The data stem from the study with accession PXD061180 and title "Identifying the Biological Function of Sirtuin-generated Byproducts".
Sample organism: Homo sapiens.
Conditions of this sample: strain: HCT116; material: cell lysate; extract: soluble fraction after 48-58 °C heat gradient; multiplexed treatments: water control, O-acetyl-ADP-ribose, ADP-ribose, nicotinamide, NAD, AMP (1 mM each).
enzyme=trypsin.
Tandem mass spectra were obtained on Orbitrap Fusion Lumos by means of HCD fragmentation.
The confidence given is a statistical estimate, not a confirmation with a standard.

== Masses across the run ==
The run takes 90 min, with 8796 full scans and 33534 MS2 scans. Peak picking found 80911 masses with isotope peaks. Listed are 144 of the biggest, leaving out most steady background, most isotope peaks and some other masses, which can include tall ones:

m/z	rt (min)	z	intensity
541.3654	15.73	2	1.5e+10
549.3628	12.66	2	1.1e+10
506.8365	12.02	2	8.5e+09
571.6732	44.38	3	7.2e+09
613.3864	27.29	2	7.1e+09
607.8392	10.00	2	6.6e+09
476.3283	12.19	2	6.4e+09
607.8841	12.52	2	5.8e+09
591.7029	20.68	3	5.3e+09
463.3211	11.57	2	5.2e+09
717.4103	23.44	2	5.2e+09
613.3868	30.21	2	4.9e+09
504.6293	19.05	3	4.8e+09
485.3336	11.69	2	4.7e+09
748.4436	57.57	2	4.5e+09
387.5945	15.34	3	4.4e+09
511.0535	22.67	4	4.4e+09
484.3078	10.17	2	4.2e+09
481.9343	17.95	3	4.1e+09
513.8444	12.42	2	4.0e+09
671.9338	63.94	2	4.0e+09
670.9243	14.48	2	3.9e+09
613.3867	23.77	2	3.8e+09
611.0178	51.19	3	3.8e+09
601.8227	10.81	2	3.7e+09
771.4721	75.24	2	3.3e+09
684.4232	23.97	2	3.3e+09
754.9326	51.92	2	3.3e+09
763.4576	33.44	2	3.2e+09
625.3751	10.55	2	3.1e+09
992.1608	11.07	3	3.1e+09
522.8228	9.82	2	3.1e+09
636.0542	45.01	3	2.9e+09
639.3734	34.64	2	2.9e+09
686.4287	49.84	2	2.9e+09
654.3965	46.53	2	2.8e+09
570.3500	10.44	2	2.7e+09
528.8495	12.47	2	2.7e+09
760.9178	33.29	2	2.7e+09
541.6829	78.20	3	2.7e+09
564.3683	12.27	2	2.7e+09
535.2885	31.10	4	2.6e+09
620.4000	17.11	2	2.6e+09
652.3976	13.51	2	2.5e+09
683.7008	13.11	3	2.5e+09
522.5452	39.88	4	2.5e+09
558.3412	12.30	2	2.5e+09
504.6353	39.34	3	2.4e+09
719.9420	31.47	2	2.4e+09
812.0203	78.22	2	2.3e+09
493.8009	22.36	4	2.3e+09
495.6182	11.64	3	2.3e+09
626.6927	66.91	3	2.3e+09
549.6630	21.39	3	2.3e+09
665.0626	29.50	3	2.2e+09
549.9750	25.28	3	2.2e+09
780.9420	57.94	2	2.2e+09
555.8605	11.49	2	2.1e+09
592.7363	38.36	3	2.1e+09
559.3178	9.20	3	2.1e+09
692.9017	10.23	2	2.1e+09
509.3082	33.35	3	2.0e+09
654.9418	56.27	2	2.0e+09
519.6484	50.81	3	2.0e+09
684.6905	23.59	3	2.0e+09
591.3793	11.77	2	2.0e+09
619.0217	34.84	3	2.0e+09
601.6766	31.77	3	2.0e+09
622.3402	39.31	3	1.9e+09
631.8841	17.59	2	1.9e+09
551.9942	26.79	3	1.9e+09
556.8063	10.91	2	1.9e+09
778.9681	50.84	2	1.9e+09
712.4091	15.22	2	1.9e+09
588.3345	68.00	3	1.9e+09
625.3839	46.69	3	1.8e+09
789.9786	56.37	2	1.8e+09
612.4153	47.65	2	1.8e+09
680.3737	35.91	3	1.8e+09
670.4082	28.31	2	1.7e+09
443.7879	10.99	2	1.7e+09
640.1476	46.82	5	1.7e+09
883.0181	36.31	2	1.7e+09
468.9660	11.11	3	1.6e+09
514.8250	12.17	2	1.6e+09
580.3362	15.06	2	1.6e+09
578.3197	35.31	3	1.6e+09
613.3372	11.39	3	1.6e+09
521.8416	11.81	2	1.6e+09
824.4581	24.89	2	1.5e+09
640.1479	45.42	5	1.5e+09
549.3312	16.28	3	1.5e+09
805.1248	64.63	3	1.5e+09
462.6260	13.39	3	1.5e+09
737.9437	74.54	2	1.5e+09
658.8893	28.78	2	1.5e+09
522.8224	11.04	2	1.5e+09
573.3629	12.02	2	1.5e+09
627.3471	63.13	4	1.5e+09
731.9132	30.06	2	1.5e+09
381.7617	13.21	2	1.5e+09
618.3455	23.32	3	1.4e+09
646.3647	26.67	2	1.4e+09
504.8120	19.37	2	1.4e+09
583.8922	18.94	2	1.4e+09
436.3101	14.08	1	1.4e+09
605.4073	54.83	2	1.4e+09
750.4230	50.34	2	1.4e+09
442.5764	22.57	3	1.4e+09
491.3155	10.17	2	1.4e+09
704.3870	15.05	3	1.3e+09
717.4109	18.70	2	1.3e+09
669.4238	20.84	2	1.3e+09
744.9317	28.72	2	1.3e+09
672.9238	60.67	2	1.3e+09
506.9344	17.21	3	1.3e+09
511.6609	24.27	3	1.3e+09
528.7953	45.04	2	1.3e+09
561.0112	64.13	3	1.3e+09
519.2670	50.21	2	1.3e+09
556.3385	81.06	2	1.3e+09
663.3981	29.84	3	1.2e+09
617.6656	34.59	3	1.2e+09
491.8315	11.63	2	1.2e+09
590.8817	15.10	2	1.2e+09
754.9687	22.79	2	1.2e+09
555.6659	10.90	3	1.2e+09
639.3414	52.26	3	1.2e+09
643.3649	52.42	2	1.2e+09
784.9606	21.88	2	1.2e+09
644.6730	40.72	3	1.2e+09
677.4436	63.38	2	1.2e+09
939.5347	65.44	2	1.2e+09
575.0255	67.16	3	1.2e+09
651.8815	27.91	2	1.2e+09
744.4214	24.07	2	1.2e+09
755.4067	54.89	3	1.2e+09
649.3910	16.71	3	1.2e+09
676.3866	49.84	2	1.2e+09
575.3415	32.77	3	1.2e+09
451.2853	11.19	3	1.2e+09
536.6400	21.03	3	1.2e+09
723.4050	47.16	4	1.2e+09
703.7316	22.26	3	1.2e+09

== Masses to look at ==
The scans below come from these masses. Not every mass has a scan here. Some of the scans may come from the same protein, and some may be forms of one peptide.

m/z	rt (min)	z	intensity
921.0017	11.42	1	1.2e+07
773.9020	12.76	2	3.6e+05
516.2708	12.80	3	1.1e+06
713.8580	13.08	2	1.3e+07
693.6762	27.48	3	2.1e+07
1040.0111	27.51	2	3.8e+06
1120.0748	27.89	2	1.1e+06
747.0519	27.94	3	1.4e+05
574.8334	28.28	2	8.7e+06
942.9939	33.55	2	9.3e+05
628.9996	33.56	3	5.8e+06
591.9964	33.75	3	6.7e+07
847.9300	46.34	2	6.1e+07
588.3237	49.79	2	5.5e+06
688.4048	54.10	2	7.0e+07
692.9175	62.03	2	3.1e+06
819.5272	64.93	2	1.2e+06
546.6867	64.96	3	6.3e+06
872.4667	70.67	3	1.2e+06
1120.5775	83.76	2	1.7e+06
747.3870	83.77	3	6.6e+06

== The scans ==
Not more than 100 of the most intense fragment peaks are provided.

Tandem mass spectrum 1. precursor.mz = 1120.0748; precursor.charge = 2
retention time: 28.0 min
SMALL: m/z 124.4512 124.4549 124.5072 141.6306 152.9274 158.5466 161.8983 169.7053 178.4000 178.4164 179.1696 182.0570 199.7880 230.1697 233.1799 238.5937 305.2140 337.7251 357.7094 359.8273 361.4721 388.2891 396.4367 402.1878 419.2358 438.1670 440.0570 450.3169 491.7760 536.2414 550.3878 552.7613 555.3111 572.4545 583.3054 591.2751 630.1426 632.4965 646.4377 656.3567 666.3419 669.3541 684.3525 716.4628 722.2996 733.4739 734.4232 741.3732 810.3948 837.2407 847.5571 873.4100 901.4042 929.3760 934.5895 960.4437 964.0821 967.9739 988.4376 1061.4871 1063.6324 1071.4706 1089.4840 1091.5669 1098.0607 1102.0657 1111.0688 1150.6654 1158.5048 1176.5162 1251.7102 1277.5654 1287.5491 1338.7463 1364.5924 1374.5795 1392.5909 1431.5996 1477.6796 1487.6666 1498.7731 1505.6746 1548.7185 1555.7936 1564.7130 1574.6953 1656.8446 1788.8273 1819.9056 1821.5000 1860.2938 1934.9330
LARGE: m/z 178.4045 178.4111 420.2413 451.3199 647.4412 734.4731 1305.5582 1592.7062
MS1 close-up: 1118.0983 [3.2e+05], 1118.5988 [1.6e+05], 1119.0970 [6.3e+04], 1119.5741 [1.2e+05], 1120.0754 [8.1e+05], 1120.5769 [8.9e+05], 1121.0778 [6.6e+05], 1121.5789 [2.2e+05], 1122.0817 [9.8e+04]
Ranking:
  (tmtpro)-DYTGC(cam)STSESLSPVK(tmtpro) (confidence 0.99)
Peak assignments:
647.4412,y3
451.3199,y1
734.4731,y4
1592.7062,b12
420.2413,b1
1305.5582,b9
1505.6746,b11
1392.5909,b10
684.3525,b3
1574.6953,b12-H2O
934.5895,y6
901.4042,b5
1487.6666,b11-H2O
583.3054,b2
1788.8273,b14
1555.7936,y12
1089.4840,b7
1111.0688,p-H2O 2+
305.2140,intact tag
1176.5162,b8
1150.6654,y8
988.4376,b6
1374.5795,b10-H2O
847.5571,y5
741.3732,b4
1251.7102,y9
1063.6324,y7
1564.7130,a12
1338.7463,y10
1071.4706,b7-H2O
873.4100,a5
1819.9056,y14
1477.6796,a11
550.3878,y2
1364.5924,a10
1277.5654,a9
555.3111,a2
1158.5048,b8-H2O
656.3567,a3
1287.5491,b9-H2O
1498.7731,y11
1656.8446,y13
1061.4871,a7
666.3419,b3-H2O
960.4437,a6
716.4628,y4-H2O

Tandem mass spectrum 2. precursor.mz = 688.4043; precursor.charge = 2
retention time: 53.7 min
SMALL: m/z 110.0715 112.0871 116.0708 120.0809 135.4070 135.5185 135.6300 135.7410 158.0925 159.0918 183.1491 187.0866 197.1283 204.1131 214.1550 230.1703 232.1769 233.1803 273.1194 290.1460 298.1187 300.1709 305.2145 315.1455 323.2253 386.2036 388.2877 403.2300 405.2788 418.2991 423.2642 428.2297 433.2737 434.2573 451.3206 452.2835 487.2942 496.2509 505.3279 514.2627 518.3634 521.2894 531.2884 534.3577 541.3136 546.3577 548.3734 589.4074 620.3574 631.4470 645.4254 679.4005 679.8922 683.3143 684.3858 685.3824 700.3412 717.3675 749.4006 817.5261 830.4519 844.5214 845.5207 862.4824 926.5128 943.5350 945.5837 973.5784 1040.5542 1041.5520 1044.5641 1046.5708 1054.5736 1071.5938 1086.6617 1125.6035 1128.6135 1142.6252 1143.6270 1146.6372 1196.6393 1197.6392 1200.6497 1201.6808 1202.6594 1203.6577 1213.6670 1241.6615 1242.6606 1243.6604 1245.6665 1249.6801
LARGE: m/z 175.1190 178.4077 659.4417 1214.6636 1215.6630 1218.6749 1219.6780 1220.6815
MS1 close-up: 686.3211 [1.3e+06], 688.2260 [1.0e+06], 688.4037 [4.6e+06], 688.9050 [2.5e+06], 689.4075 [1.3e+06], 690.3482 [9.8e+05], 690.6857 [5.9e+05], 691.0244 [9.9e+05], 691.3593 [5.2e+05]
Ranking:
  (tmtpro)-QLLWQIDR (confidence 0.99)
Peak assignments:
175.1190,y1
659.4417,b3
546.3577,b2
433.2737,b1
943.5350,y7
845.5207,b4
1201.6808,b7
973.5784,b5
159.0918,imm(W)
830.4519,y6
717.3675,y5
273.1194,y2-NH3
305.2145,intact tag
679.8922,p-NH3 2+
531.2884,y4
403.2300,y3
158.0925,y1-NH3
631.4470,a3
817.5261,a4
386.2036,y3-NH3
700.3412,y5-NH3
428.2297,internal LWQ
290.1460,y2
405.2788,a1
1086.6617,b6
518.3634,a2
541.3136,internal LLWQ
514.2627,y4-NH3
679.4005,p-H2O 2+
926.5128,y7-NH3
112.0871,imm(R-NH3)
945.5837,a5

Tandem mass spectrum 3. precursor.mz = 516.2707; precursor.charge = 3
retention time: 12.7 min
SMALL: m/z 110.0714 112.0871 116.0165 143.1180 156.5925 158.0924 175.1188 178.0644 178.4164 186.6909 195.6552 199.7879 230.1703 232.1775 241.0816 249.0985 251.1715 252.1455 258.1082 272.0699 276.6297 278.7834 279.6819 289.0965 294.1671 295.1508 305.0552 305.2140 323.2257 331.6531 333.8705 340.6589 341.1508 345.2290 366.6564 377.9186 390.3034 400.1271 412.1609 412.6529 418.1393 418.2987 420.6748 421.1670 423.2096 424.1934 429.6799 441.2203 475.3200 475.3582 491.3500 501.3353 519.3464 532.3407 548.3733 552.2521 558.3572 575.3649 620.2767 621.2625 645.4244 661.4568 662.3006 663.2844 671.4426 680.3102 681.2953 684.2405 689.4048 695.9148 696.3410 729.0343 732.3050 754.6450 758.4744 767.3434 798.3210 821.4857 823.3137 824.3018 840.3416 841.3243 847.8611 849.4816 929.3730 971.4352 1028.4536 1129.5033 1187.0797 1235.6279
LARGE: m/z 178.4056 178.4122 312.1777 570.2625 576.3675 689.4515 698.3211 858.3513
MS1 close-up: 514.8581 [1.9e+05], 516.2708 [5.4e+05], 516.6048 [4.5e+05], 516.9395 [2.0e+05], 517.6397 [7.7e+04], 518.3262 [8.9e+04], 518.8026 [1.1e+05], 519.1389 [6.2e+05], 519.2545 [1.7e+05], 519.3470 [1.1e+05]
Ranking:
  (tmtpro)-ITGLC(cam)QEEHR (confidence 0.99)
Peak assignments:
576.3675,b3
858.3513,y6
689.4515,b4
698.3211,y5
312.1777,y2
570.2625,y4
418.2987,b1
175.1188,y1
441.2203,y3
661.4568,a4
681.2953,y5-NH3
519.3464,b2
841.3243,y6-NH3
558.3572,b3-H2O
390.3034,a1
680.3102,y5-H2O
429.6799,y6 2+
1129.5033,y9
305.2140,intact tag
849.4816,b5
501.3353,b2-H2O
289.0965,internal C(cam)Q
552.2521,y4-H2O
110.0714,imm(H)
1028.4536,y8
421.1670,y6-NH3 2+
341.1508,y5-NH3 2+
295.1508,y2-NH3
340.6589,y5-H2O 2+
423.2096,y3-H2O
156.5925,y2 2+
821.4857,a5
971.4352,y7
840.3416,y6-H2O
158.0924,y1-NH3
276.6297,y4-H2O 2+
548.3733,a3
418.1393,internal C(cam)QE
258.1082,internal QE
491.3500,a2
420.6748,y6-H2O 2+
294.1671,y2-H2O
112.0871,imm(R-NH3)
1235.6279,b8
424.1934,y3-NH3
671.4426,b4-H2O
400.1271,internal C(cam)QE-H2O

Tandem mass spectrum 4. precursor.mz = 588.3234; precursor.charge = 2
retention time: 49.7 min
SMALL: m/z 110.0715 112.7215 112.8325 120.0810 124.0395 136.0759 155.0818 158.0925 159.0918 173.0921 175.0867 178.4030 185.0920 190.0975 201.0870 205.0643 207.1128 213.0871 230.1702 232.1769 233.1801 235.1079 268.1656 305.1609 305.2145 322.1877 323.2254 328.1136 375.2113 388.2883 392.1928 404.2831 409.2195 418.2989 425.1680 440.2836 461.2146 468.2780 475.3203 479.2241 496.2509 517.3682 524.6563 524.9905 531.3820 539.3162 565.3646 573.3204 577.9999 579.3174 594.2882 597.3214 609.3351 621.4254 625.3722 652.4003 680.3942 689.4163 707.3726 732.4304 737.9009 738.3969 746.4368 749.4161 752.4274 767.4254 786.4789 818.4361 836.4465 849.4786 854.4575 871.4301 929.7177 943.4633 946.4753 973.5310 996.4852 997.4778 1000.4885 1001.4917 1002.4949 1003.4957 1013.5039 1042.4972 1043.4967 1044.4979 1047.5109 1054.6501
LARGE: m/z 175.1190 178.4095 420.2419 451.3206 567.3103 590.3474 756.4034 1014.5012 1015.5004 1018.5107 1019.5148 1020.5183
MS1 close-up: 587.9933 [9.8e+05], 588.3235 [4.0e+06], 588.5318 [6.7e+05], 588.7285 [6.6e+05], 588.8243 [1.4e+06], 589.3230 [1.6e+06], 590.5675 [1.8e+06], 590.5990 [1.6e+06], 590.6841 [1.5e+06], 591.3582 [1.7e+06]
Ranking:
  (tmtpro)-DFLSSFR (confidence 0.99)
Peak assignments:
756.4034,y6
175.1190,y1
420.2419,b1
567.3103,b2
120.0810,imm(F)
680.3942,b3
854.4575,b5
767.4254,b4
305.1609,y2-NH3
305.2145,intact tag
836.4465,b5-H2O
579.3174,p-H2O 2+
158.0925,y1-NH3
749.4161,b4-H2O
322.1877,y2
479.2241,y4-NH3
609.3351,y5
496.2509,y4
392.1928,y3-NH3
409.2195,y3
652.4003,a3
539.3162,a2
738.3969,y6-H2O

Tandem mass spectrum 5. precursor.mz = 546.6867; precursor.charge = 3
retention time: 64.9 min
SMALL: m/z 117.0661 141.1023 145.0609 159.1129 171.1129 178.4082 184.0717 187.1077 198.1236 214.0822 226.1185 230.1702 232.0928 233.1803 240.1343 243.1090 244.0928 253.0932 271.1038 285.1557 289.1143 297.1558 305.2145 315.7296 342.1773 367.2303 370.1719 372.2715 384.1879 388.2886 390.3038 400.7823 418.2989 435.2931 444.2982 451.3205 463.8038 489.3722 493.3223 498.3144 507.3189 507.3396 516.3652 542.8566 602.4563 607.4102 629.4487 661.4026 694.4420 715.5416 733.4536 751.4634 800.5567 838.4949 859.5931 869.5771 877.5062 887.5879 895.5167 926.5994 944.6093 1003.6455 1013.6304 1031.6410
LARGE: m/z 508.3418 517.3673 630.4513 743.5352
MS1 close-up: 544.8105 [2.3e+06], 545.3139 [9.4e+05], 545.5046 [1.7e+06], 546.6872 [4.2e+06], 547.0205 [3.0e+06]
Ranking:
  (tmtpro)-LVLLGSGSVGK(tmtpro) (confidence 0.99)
Peak assignments:
508.3418,y2
630.4513,b3
517.3673,b2
743.5352,b4
1013.6304,b8-H2O
607.4102,y3
800.5567,b5
418.2989,b1
451.3205,y1
694.4420,y4
159.1129,internal SV-CO
751.4634,y5
214.0822,internal SGS-H2O
1031.6410,b8
887.5879,b6
305.2145,intact tag
944.6093,b7
145.0609,internal GS
895.5167,y7
390.3038,a1
877.5062,y7-H2O
602.4563,a3
232.0928,internal SGS
838.4949,y6
715.5416,a4
489.3722,a2
926.5994,b7-H2O
117.0661,internal GS-CO
859.5931,a6
289.1143,internal GSGS
733.4536,y5-H2O
187.1077,internal SV
1003.6455,a8
869.5771,b6-H2O
367.2303,y5-H2O 2+
171.1129,internal LG

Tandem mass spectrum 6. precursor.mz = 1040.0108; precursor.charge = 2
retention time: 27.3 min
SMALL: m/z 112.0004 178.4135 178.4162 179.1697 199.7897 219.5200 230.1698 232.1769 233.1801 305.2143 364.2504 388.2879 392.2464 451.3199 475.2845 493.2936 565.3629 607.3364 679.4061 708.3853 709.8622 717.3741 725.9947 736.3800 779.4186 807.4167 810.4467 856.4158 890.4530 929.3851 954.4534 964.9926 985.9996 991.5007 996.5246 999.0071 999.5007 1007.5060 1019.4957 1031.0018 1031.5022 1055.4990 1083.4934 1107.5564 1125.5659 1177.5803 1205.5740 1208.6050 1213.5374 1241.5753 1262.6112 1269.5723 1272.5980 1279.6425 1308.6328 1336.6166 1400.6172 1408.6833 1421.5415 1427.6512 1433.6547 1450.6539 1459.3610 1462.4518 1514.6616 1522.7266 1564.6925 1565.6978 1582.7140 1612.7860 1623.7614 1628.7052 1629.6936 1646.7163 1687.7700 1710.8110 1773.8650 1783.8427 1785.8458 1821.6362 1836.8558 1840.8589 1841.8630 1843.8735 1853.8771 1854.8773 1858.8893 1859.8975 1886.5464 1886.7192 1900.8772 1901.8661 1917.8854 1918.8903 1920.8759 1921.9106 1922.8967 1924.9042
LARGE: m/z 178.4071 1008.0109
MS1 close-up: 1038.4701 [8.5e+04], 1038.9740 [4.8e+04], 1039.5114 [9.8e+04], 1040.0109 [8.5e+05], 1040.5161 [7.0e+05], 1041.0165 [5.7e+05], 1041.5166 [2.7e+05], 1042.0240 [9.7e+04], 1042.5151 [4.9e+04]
Ranking:
  (tmtpro)-STNEAM(ox)EWMNNK(tmtpro) (confidence 0.99)
Peak assignments:
1008.0109,p-CH4SO 2+
679.4061,y3
736.3800,b4
807.4167,b5
451.3199,y1
810.4467,y4
996.5246,y5
1083.4934,b7
565.3629,y2
305.2143,intact tag
392.2464,b1
1019.4957,b7-CH4SO
1031.5022,p-NH3 2+
1125.5659,y6
954.4534,b6
1205.5740,b8-CH4SO
1208.6050,y7-CH4SO
1336.6166,b9-CH4SO
1450.6539,b10-CH4SO
708.3853,a4
493.2936,b2
890.4530,b6-CH4SO
1269.5723,b8
1031.0018,p-H2O 2+
1408.6833,y9-CH4SO
1279.6425,y8-CH4SO
1400.6172,b9
1565.6978,b11-CH4SO iso1
607.3364,b3
1522.7266,y10-CH4SO
1241.5753,a8
1107.5564,y6-H2O
1564.6925,b11-CH4SO
1272.5980,y7
1055.4990,a7
1687.7700,y11
1628.7052,b11
475.2845,b2-H2O
1514.6616,b10
779.4186,a5
364.2504,a1

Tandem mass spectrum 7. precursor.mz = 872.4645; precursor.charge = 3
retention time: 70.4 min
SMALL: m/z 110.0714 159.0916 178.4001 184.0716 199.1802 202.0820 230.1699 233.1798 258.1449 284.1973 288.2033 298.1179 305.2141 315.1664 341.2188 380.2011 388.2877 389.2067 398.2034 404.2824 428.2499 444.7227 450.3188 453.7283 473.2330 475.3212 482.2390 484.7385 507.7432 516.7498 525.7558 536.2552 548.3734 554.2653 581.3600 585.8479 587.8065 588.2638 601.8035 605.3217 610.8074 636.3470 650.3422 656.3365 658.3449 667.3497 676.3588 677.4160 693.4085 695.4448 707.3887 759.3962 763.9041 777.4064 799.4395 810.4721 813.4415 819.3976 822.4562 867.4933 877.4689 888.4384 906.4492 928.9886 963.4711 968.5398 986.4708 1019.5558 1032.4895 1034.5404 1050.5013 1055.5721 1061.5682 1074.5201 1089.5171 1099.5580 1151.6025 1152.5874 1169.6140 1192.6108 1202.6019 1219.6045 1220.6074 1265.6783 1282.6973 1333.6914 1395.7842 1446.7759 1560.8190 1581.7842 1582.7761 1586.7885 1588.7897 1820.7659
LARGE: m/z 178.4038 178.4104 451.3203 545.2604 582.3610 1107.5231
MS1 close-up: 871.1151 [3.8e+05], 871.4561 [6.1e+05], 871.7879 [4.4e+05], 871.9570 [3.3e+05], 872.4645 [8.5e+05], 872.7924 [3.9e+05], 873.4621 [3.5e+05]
Ranking:
  (tmtpro)-GNEATEGSGLLLNSTGDLMK(tmtpro) (confidence 0.99)
Peak assignments:
451.3203,y1
1107.5231,b9
582.3610,y2
1220.6074,b10
676.3588,b4
867.4933,y5
1333.6914,b11
777.4064,b5
695.4448,y3
1169.6140,y8
1055.5721,y7
906.4492,b6
968.5398,y6
1282.6973,y9
810.4721,y4
605.3217,b3
1050.5013,b8
1446.7759,b12
1192.6108,a10
963.4711,b7
1152.5874,y8-NH3
759.3962,b5-H2O
305.2141,intact tag
202.0820,internal NS
1395.7842,y10
1265.6783,y9-NH3
1089.5171,b9-H2O
428.2499,internal LLNS
315.1664,internal LNS
284.1973,internal GLL
888.4384,b6-H2O
658.3449,b4-H2O
341.2188,internal LLN
1560.8190,b13
1202.6019,b10-H2O
258.1449,internal SGL
184.0716,internal NS-H2O
1151.6025,y8-H2O
1032.4895,b8-H2O

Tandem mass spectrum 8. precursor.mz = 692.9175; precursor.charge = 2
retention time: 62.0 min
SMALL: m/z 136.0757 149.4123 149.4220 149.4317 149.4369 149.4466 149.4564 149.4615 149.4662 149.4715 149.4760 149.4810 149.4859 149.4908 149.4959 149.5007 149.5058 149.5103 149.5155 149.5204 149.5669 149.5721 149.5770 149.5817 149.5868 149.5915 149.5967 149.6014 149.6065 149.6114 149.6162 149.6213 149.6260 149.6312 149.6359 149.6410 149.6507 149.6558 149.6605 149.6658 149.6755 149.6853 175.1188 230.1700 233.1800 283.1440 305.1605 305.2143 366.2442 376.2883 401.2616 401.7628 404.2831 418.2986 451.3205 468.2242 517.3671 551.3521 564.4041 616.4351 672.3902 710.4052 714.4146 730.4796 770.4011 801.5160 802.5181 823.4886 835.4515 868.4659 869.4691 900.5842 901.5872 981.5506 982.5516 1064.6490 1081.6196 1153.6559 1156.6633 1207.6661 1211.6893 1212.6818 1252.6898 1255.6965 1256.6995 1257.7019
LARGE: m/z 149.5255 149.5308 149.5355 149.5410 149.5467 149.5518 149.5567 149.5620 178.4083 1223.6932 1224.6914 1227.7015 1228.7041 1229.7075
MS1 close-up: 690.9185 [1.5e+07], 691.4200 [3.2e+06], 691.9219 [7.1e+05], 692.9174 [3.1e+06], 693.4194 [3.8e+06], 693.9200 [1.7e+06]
Ranking:
  (tmtpro)-VLVNAVYFR (confidence 0.85)
  another sequence or form (confidence 0.15)
Peak assignments:
404.2831,b1
175.1188,y1
376.2883,a1
305.2143,intact tag
136.0757,imm(Y)
517.3671,b2
801.5160,b5
900.5842,b6
616.4351,b3
730.4796,b4
981.5506,y8
468.2242,y3-NH3
305.1605,y2-NH3
868.4659,y7

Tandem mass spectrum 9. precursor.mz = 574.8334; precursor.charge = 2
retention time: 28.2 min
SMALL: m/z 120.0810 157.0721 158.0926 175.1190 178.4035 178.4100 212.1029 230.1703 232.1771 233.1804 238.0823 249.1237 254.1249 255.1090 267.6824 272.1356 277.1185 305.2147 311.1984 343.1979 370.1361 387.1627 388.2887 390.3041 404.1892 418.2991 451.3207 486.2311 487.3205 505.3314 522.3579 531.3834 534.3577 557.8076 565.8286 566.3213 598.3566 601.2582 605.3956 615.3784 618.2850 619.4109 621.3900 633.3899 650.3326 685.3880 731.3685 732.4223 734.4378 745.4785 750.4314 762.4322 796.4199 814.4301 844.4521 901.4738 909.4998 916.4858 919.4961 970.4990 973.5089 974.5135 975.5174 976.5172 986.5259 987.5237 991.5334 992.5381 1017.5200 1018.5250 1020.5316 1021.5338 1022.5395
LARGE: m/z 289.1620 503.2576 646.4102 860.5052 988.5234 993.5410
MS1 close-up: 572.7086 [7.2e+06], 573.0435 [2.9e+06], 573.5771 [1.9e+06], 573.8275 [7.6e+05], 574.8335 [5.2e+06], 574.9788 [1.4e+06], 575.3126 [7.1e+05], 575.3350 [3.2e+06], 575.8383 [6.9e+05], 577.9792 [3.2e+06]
Ranking:
  (tmtpro)-LLDVDNR (confidence 0.99)
Peak assignments:
289.1620,y2
860.5052,b5
503.2576,y4
646.4102,b3
418.2991,b1
272.1356,y2-NH3
175.1190,y1
531.3834,b2
305.2147,intact tag
390.3041,a1
745.4785,b4
731.3685,y6
566.3213,p-NH3 2+
618.2850,y5
158.0926,y1-NH3
404.1892,y3
387.1627,y3-NH3
565.8286,p-H2O 2+
601.2582,y5-NH3
486.2311,y4-NH3

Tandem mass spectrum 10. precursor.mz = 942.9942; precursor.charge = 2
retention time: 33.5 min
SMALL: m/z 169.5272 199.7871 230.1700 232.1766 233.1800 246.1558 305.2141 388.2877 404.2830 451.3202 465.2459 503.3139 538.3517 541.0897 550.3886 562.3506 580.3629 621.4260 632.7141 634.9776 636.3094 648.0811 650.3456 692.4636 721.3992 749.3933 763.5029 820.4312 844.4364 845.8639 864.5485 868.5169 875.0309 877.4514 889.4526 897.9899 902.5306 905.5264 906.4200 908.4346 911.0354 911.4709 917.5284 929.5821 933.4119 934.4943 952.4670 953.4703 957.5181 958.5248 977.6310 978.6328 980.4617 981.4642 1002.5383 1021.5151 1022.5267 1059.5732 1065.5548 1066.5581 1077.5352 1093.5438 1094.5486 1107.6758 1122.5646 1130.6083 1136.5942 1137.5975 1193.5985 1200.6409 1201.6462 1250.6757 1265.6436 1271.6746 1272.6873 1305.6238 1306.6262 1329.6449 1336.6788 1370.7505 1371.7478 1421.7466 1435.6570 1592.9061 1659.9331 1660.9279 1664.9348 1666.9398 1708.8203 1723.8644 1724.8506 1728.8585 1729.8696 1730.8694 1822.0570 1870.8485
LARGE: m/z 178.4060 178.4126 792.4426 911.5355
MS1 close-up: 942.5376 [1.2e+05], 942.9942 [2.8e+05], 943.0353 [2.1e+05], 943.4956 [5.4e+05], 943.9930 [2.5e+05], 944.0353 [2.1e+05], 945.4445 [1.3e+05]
Ranking:
  (tmtpro)-C(cam)GNLAC(cam)LPDEK(tmtpro) (confidence 0.99)
Peak assignments:
792.4426,y4
451.3202,y1
981.4642,b6 iso1
580.3629,y2
980.4617,b6
1093.5438,b7
820.4312,b5
1066.5581,y6 iso1
1065.5548,y6
749.3933,b4
636.3094,b3
305.2141,intact tag
1137.5975,y7 iso1
905.5264,y5
1136.5942,y7
465.2459,b1
1305.6238,b9
721.3992,a4
952.4670,a6
562.3506,y2-H2O

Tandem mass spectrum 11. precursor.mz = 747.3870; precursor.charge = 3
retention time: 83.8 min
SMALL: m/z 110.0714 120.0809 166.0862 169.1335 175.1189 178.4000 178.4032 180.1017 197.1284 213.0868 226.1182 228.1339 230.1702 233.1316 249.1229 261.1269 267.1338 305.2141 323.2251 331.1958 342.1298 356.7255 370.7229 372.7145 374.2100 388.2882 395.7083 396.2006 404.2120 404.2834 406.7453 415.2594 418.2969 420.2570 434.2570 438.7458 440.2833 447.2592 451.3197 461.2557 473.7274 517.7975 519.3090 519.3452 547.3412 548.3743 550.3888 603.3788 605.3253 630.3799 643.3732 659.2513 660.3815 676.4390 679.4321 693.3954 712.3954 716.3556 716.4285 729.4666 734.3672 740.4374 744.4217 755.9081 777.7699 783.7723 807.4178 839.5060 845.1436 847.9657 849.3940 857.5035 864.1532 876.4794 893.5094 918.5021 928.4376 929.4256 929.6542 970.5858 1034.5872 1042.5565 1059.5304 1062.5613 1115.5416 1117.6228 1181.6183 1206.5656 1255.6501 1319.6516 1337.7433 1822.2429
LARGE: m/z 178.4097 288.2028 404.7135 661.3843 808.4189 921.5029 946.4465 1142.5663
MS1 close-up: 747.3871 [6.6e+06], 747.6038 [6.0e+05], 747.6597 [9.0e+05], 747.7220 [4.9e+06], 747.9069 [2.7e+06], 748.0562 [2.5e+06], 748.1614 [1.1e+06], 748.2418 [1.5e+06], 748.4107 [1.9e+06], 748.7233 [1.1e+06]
Ranking:
  (tmtpro)-ELNM(ox)IIM(ox)LPDETTDLR (confidence 0.99)
Peak assignments:
946.4465,y8
808.4189,b4
661.3843,b3
288.2028,y2
1142.5663,y10-CH4SO
921.5029,b5
734.3672,y6
1206.5656,y10
1059.5304,y9
1255.6501,y11-CH4SO
434.2570,b1
547.3412,b2
849.3940,y7
605.3253,y5
1034.5872,b6
744.4217,b4-CH4SO
233.1316,internal M(ox)I-CO
473.7274,y8 2+
261.1269,internal M(ox)I
175.1189,y1
1319.6516,y11
857.5035,b5-CH4SO
305.2141,intact tag
1117.6228,b7-CH4SO
893.5094,a5
659.2513,internal PDETTD
213.0868,internal PD
228.1339,internal LN
1181.6183,b7
929.4256,y8-NH3
374.2100,internal M(ox)II
716.3556,y6-H2O
928.4376,y8-H2O
970.5858,b6-CH4SO
342.1298,internal PDE
643.3732,b3-H2O
519.3452,a2

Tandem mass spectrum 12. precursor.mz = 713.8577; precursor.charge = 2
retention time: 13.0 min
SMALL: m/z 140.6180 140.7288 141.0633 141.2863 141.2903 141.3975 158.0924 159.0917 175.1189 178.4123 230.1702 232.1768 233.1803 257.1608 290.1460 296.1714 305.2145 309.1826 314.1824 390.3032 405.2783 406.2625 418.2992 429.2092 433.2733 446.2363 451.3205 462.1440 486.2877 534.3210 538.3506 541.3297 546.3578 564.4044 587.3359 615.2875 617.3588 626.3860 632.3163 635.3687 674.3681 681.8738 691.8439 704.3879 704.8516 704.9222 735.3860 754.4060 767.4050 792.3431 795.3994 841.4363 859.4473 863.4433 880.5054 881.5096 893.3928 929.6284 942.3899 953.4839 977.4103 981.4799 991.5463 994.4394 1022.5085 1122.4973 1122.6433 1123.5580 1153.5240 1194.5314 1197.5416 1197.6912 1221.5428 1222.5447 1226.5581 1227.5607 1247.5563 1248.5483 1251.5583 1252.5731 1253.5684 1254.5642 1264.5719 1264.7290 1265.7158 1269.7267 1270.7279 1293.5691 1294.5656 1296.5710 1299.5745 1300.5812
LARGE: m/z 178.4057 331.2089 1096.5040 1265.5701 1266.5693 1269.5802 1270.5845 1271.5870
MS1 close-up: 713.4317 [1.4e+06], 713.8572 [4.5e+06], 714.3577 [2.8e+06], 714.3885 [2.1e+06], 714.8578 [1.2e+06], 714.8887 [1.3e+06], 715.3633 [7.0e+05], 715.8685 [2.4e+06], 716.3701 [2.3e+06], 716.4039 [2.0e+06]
Ranking:
  (tmtpro)-QTTC(cam)WDGVR (confidence 0.99)
Peak assignments:
331.2089,y3
1096.5040,b6
175.1189,y1
994.4394,y8
433.2733,b1
795.3994,b4
1153.5240,b7
305.2145,intact tag
635.3687,b3
704.8516,p-H2O 2+
534.3210,b2
893.3928,y7
158.0924,y1-NH3
159.0917,imm(W)
314.1824,y3-NH3
429.2092,y4-NH3
981.4799,b5
617.3588,b3-H2O
792.3431,y6
632.3163,y5
462.1440,internal C(cam)WD
405.2783,a1
446.2363,y4
257.1608,y2-NH3
953.4839,a5
767.4050,a4
977.4103,y8-NH3
615.2875,y5-NH3

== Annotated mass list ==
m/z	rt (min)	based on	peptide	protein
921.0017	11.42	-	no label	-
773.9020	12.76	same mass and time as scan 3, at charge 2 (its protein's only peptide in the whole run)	(tmtpro)-ITGLC(cam)QEEHR	MRPS18A (rests on one peptide)
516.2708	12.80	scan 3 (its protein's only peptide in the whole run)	(tmtpro)-ITGLC(cam)QEEHR	MRPS18A (rests on one peptide)
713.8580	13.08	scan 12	(tmtpro)-QTTC(cam)WDGVR	THYN1
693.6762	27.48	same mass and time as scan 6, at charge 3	(tmtpro)-STNEAM(ox)EWMNNK(tmtpro)	HSPA4
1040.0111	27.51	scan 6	(tmtpro)-STNEAM(ox)EWMNNK(tmtpro)	HSPA4
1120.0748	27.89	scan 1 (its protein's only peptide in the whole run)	(tmtpro)-DYTGC(cam)STSESLSPVK(tmtpro)	MPZL1 (rests on one peptide)
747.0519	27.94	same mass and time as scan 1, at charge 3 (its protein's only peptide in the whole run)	(tmtpro)-DYTGC(cam)STSESLSPVK(tmtpro)	MPZL1 (rests on one peptide)
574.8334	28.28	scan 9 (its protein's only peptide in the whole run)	(tmtpro)-LLDVDNR	MT-CO2 (rests on one peptide)
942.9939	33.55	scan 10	(tmtpro)-C(cam)GNLAC(cam)LPDEK(tmtpro)	ZFYVE9
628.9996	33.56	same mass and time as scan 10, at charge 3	(tmtpro)-C(cam)GNLAC(cam)LPDEK(tmtpro)	ZFYVE9
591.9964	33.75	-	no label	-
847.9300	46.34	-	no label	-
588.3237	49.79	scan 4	(tmtpro)-DFLSSFR	SERPINB6
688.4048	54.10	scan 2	(tmtpro)-QLLWQIDR	HSPA4
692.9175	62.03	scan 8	(tmtpro)-VLVNAVYFR	SERPINB6
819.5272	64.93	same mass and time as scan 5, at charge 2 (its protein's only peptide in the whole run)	(tmtpro)-LVLLGSGSVGK(tmtpro)	RAB17 (rests on one peptide)
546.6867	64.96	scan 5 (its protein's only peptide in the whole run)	(tmtpro)-LVLLGSGSVGK(tmtpro)	RAB17 (rests on one peptide)
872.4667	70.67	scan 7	(tmtpro)-GNEATEGSGLLLNSTGDLMK(tmtpro)	ZFYVE9
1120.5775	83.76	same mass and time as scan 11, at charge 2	(tmtpro)-ELNM(ox)IIM(ox)LPDETTDLR	SERPINB6
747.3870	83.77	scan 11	(tmtpro)-ELNM(ox)IIM(ox)LPDETTDLR	SERPINB6

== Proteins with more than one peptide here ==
- Scans 2 and 6: 2 peptides of Heat shock 70 kDa protein 4 (HSPA4, P34932). These scans cover residues 584-591 and 737-748 of its 840 residues.
- Scans 4, 8 and 11: 3 peptides of Serpin B6 (SERPINB6, P35237). These scans cover residues 101-107, 162-170 and 227-242 of its 376 residues.
- Scans 7 and 10: 2 peptides of Zinc finger FYVE domain-containing protein 9 (ZFYVE9, O95405). These scans cover residues 136-146 and 524-543 of its 1425 residues.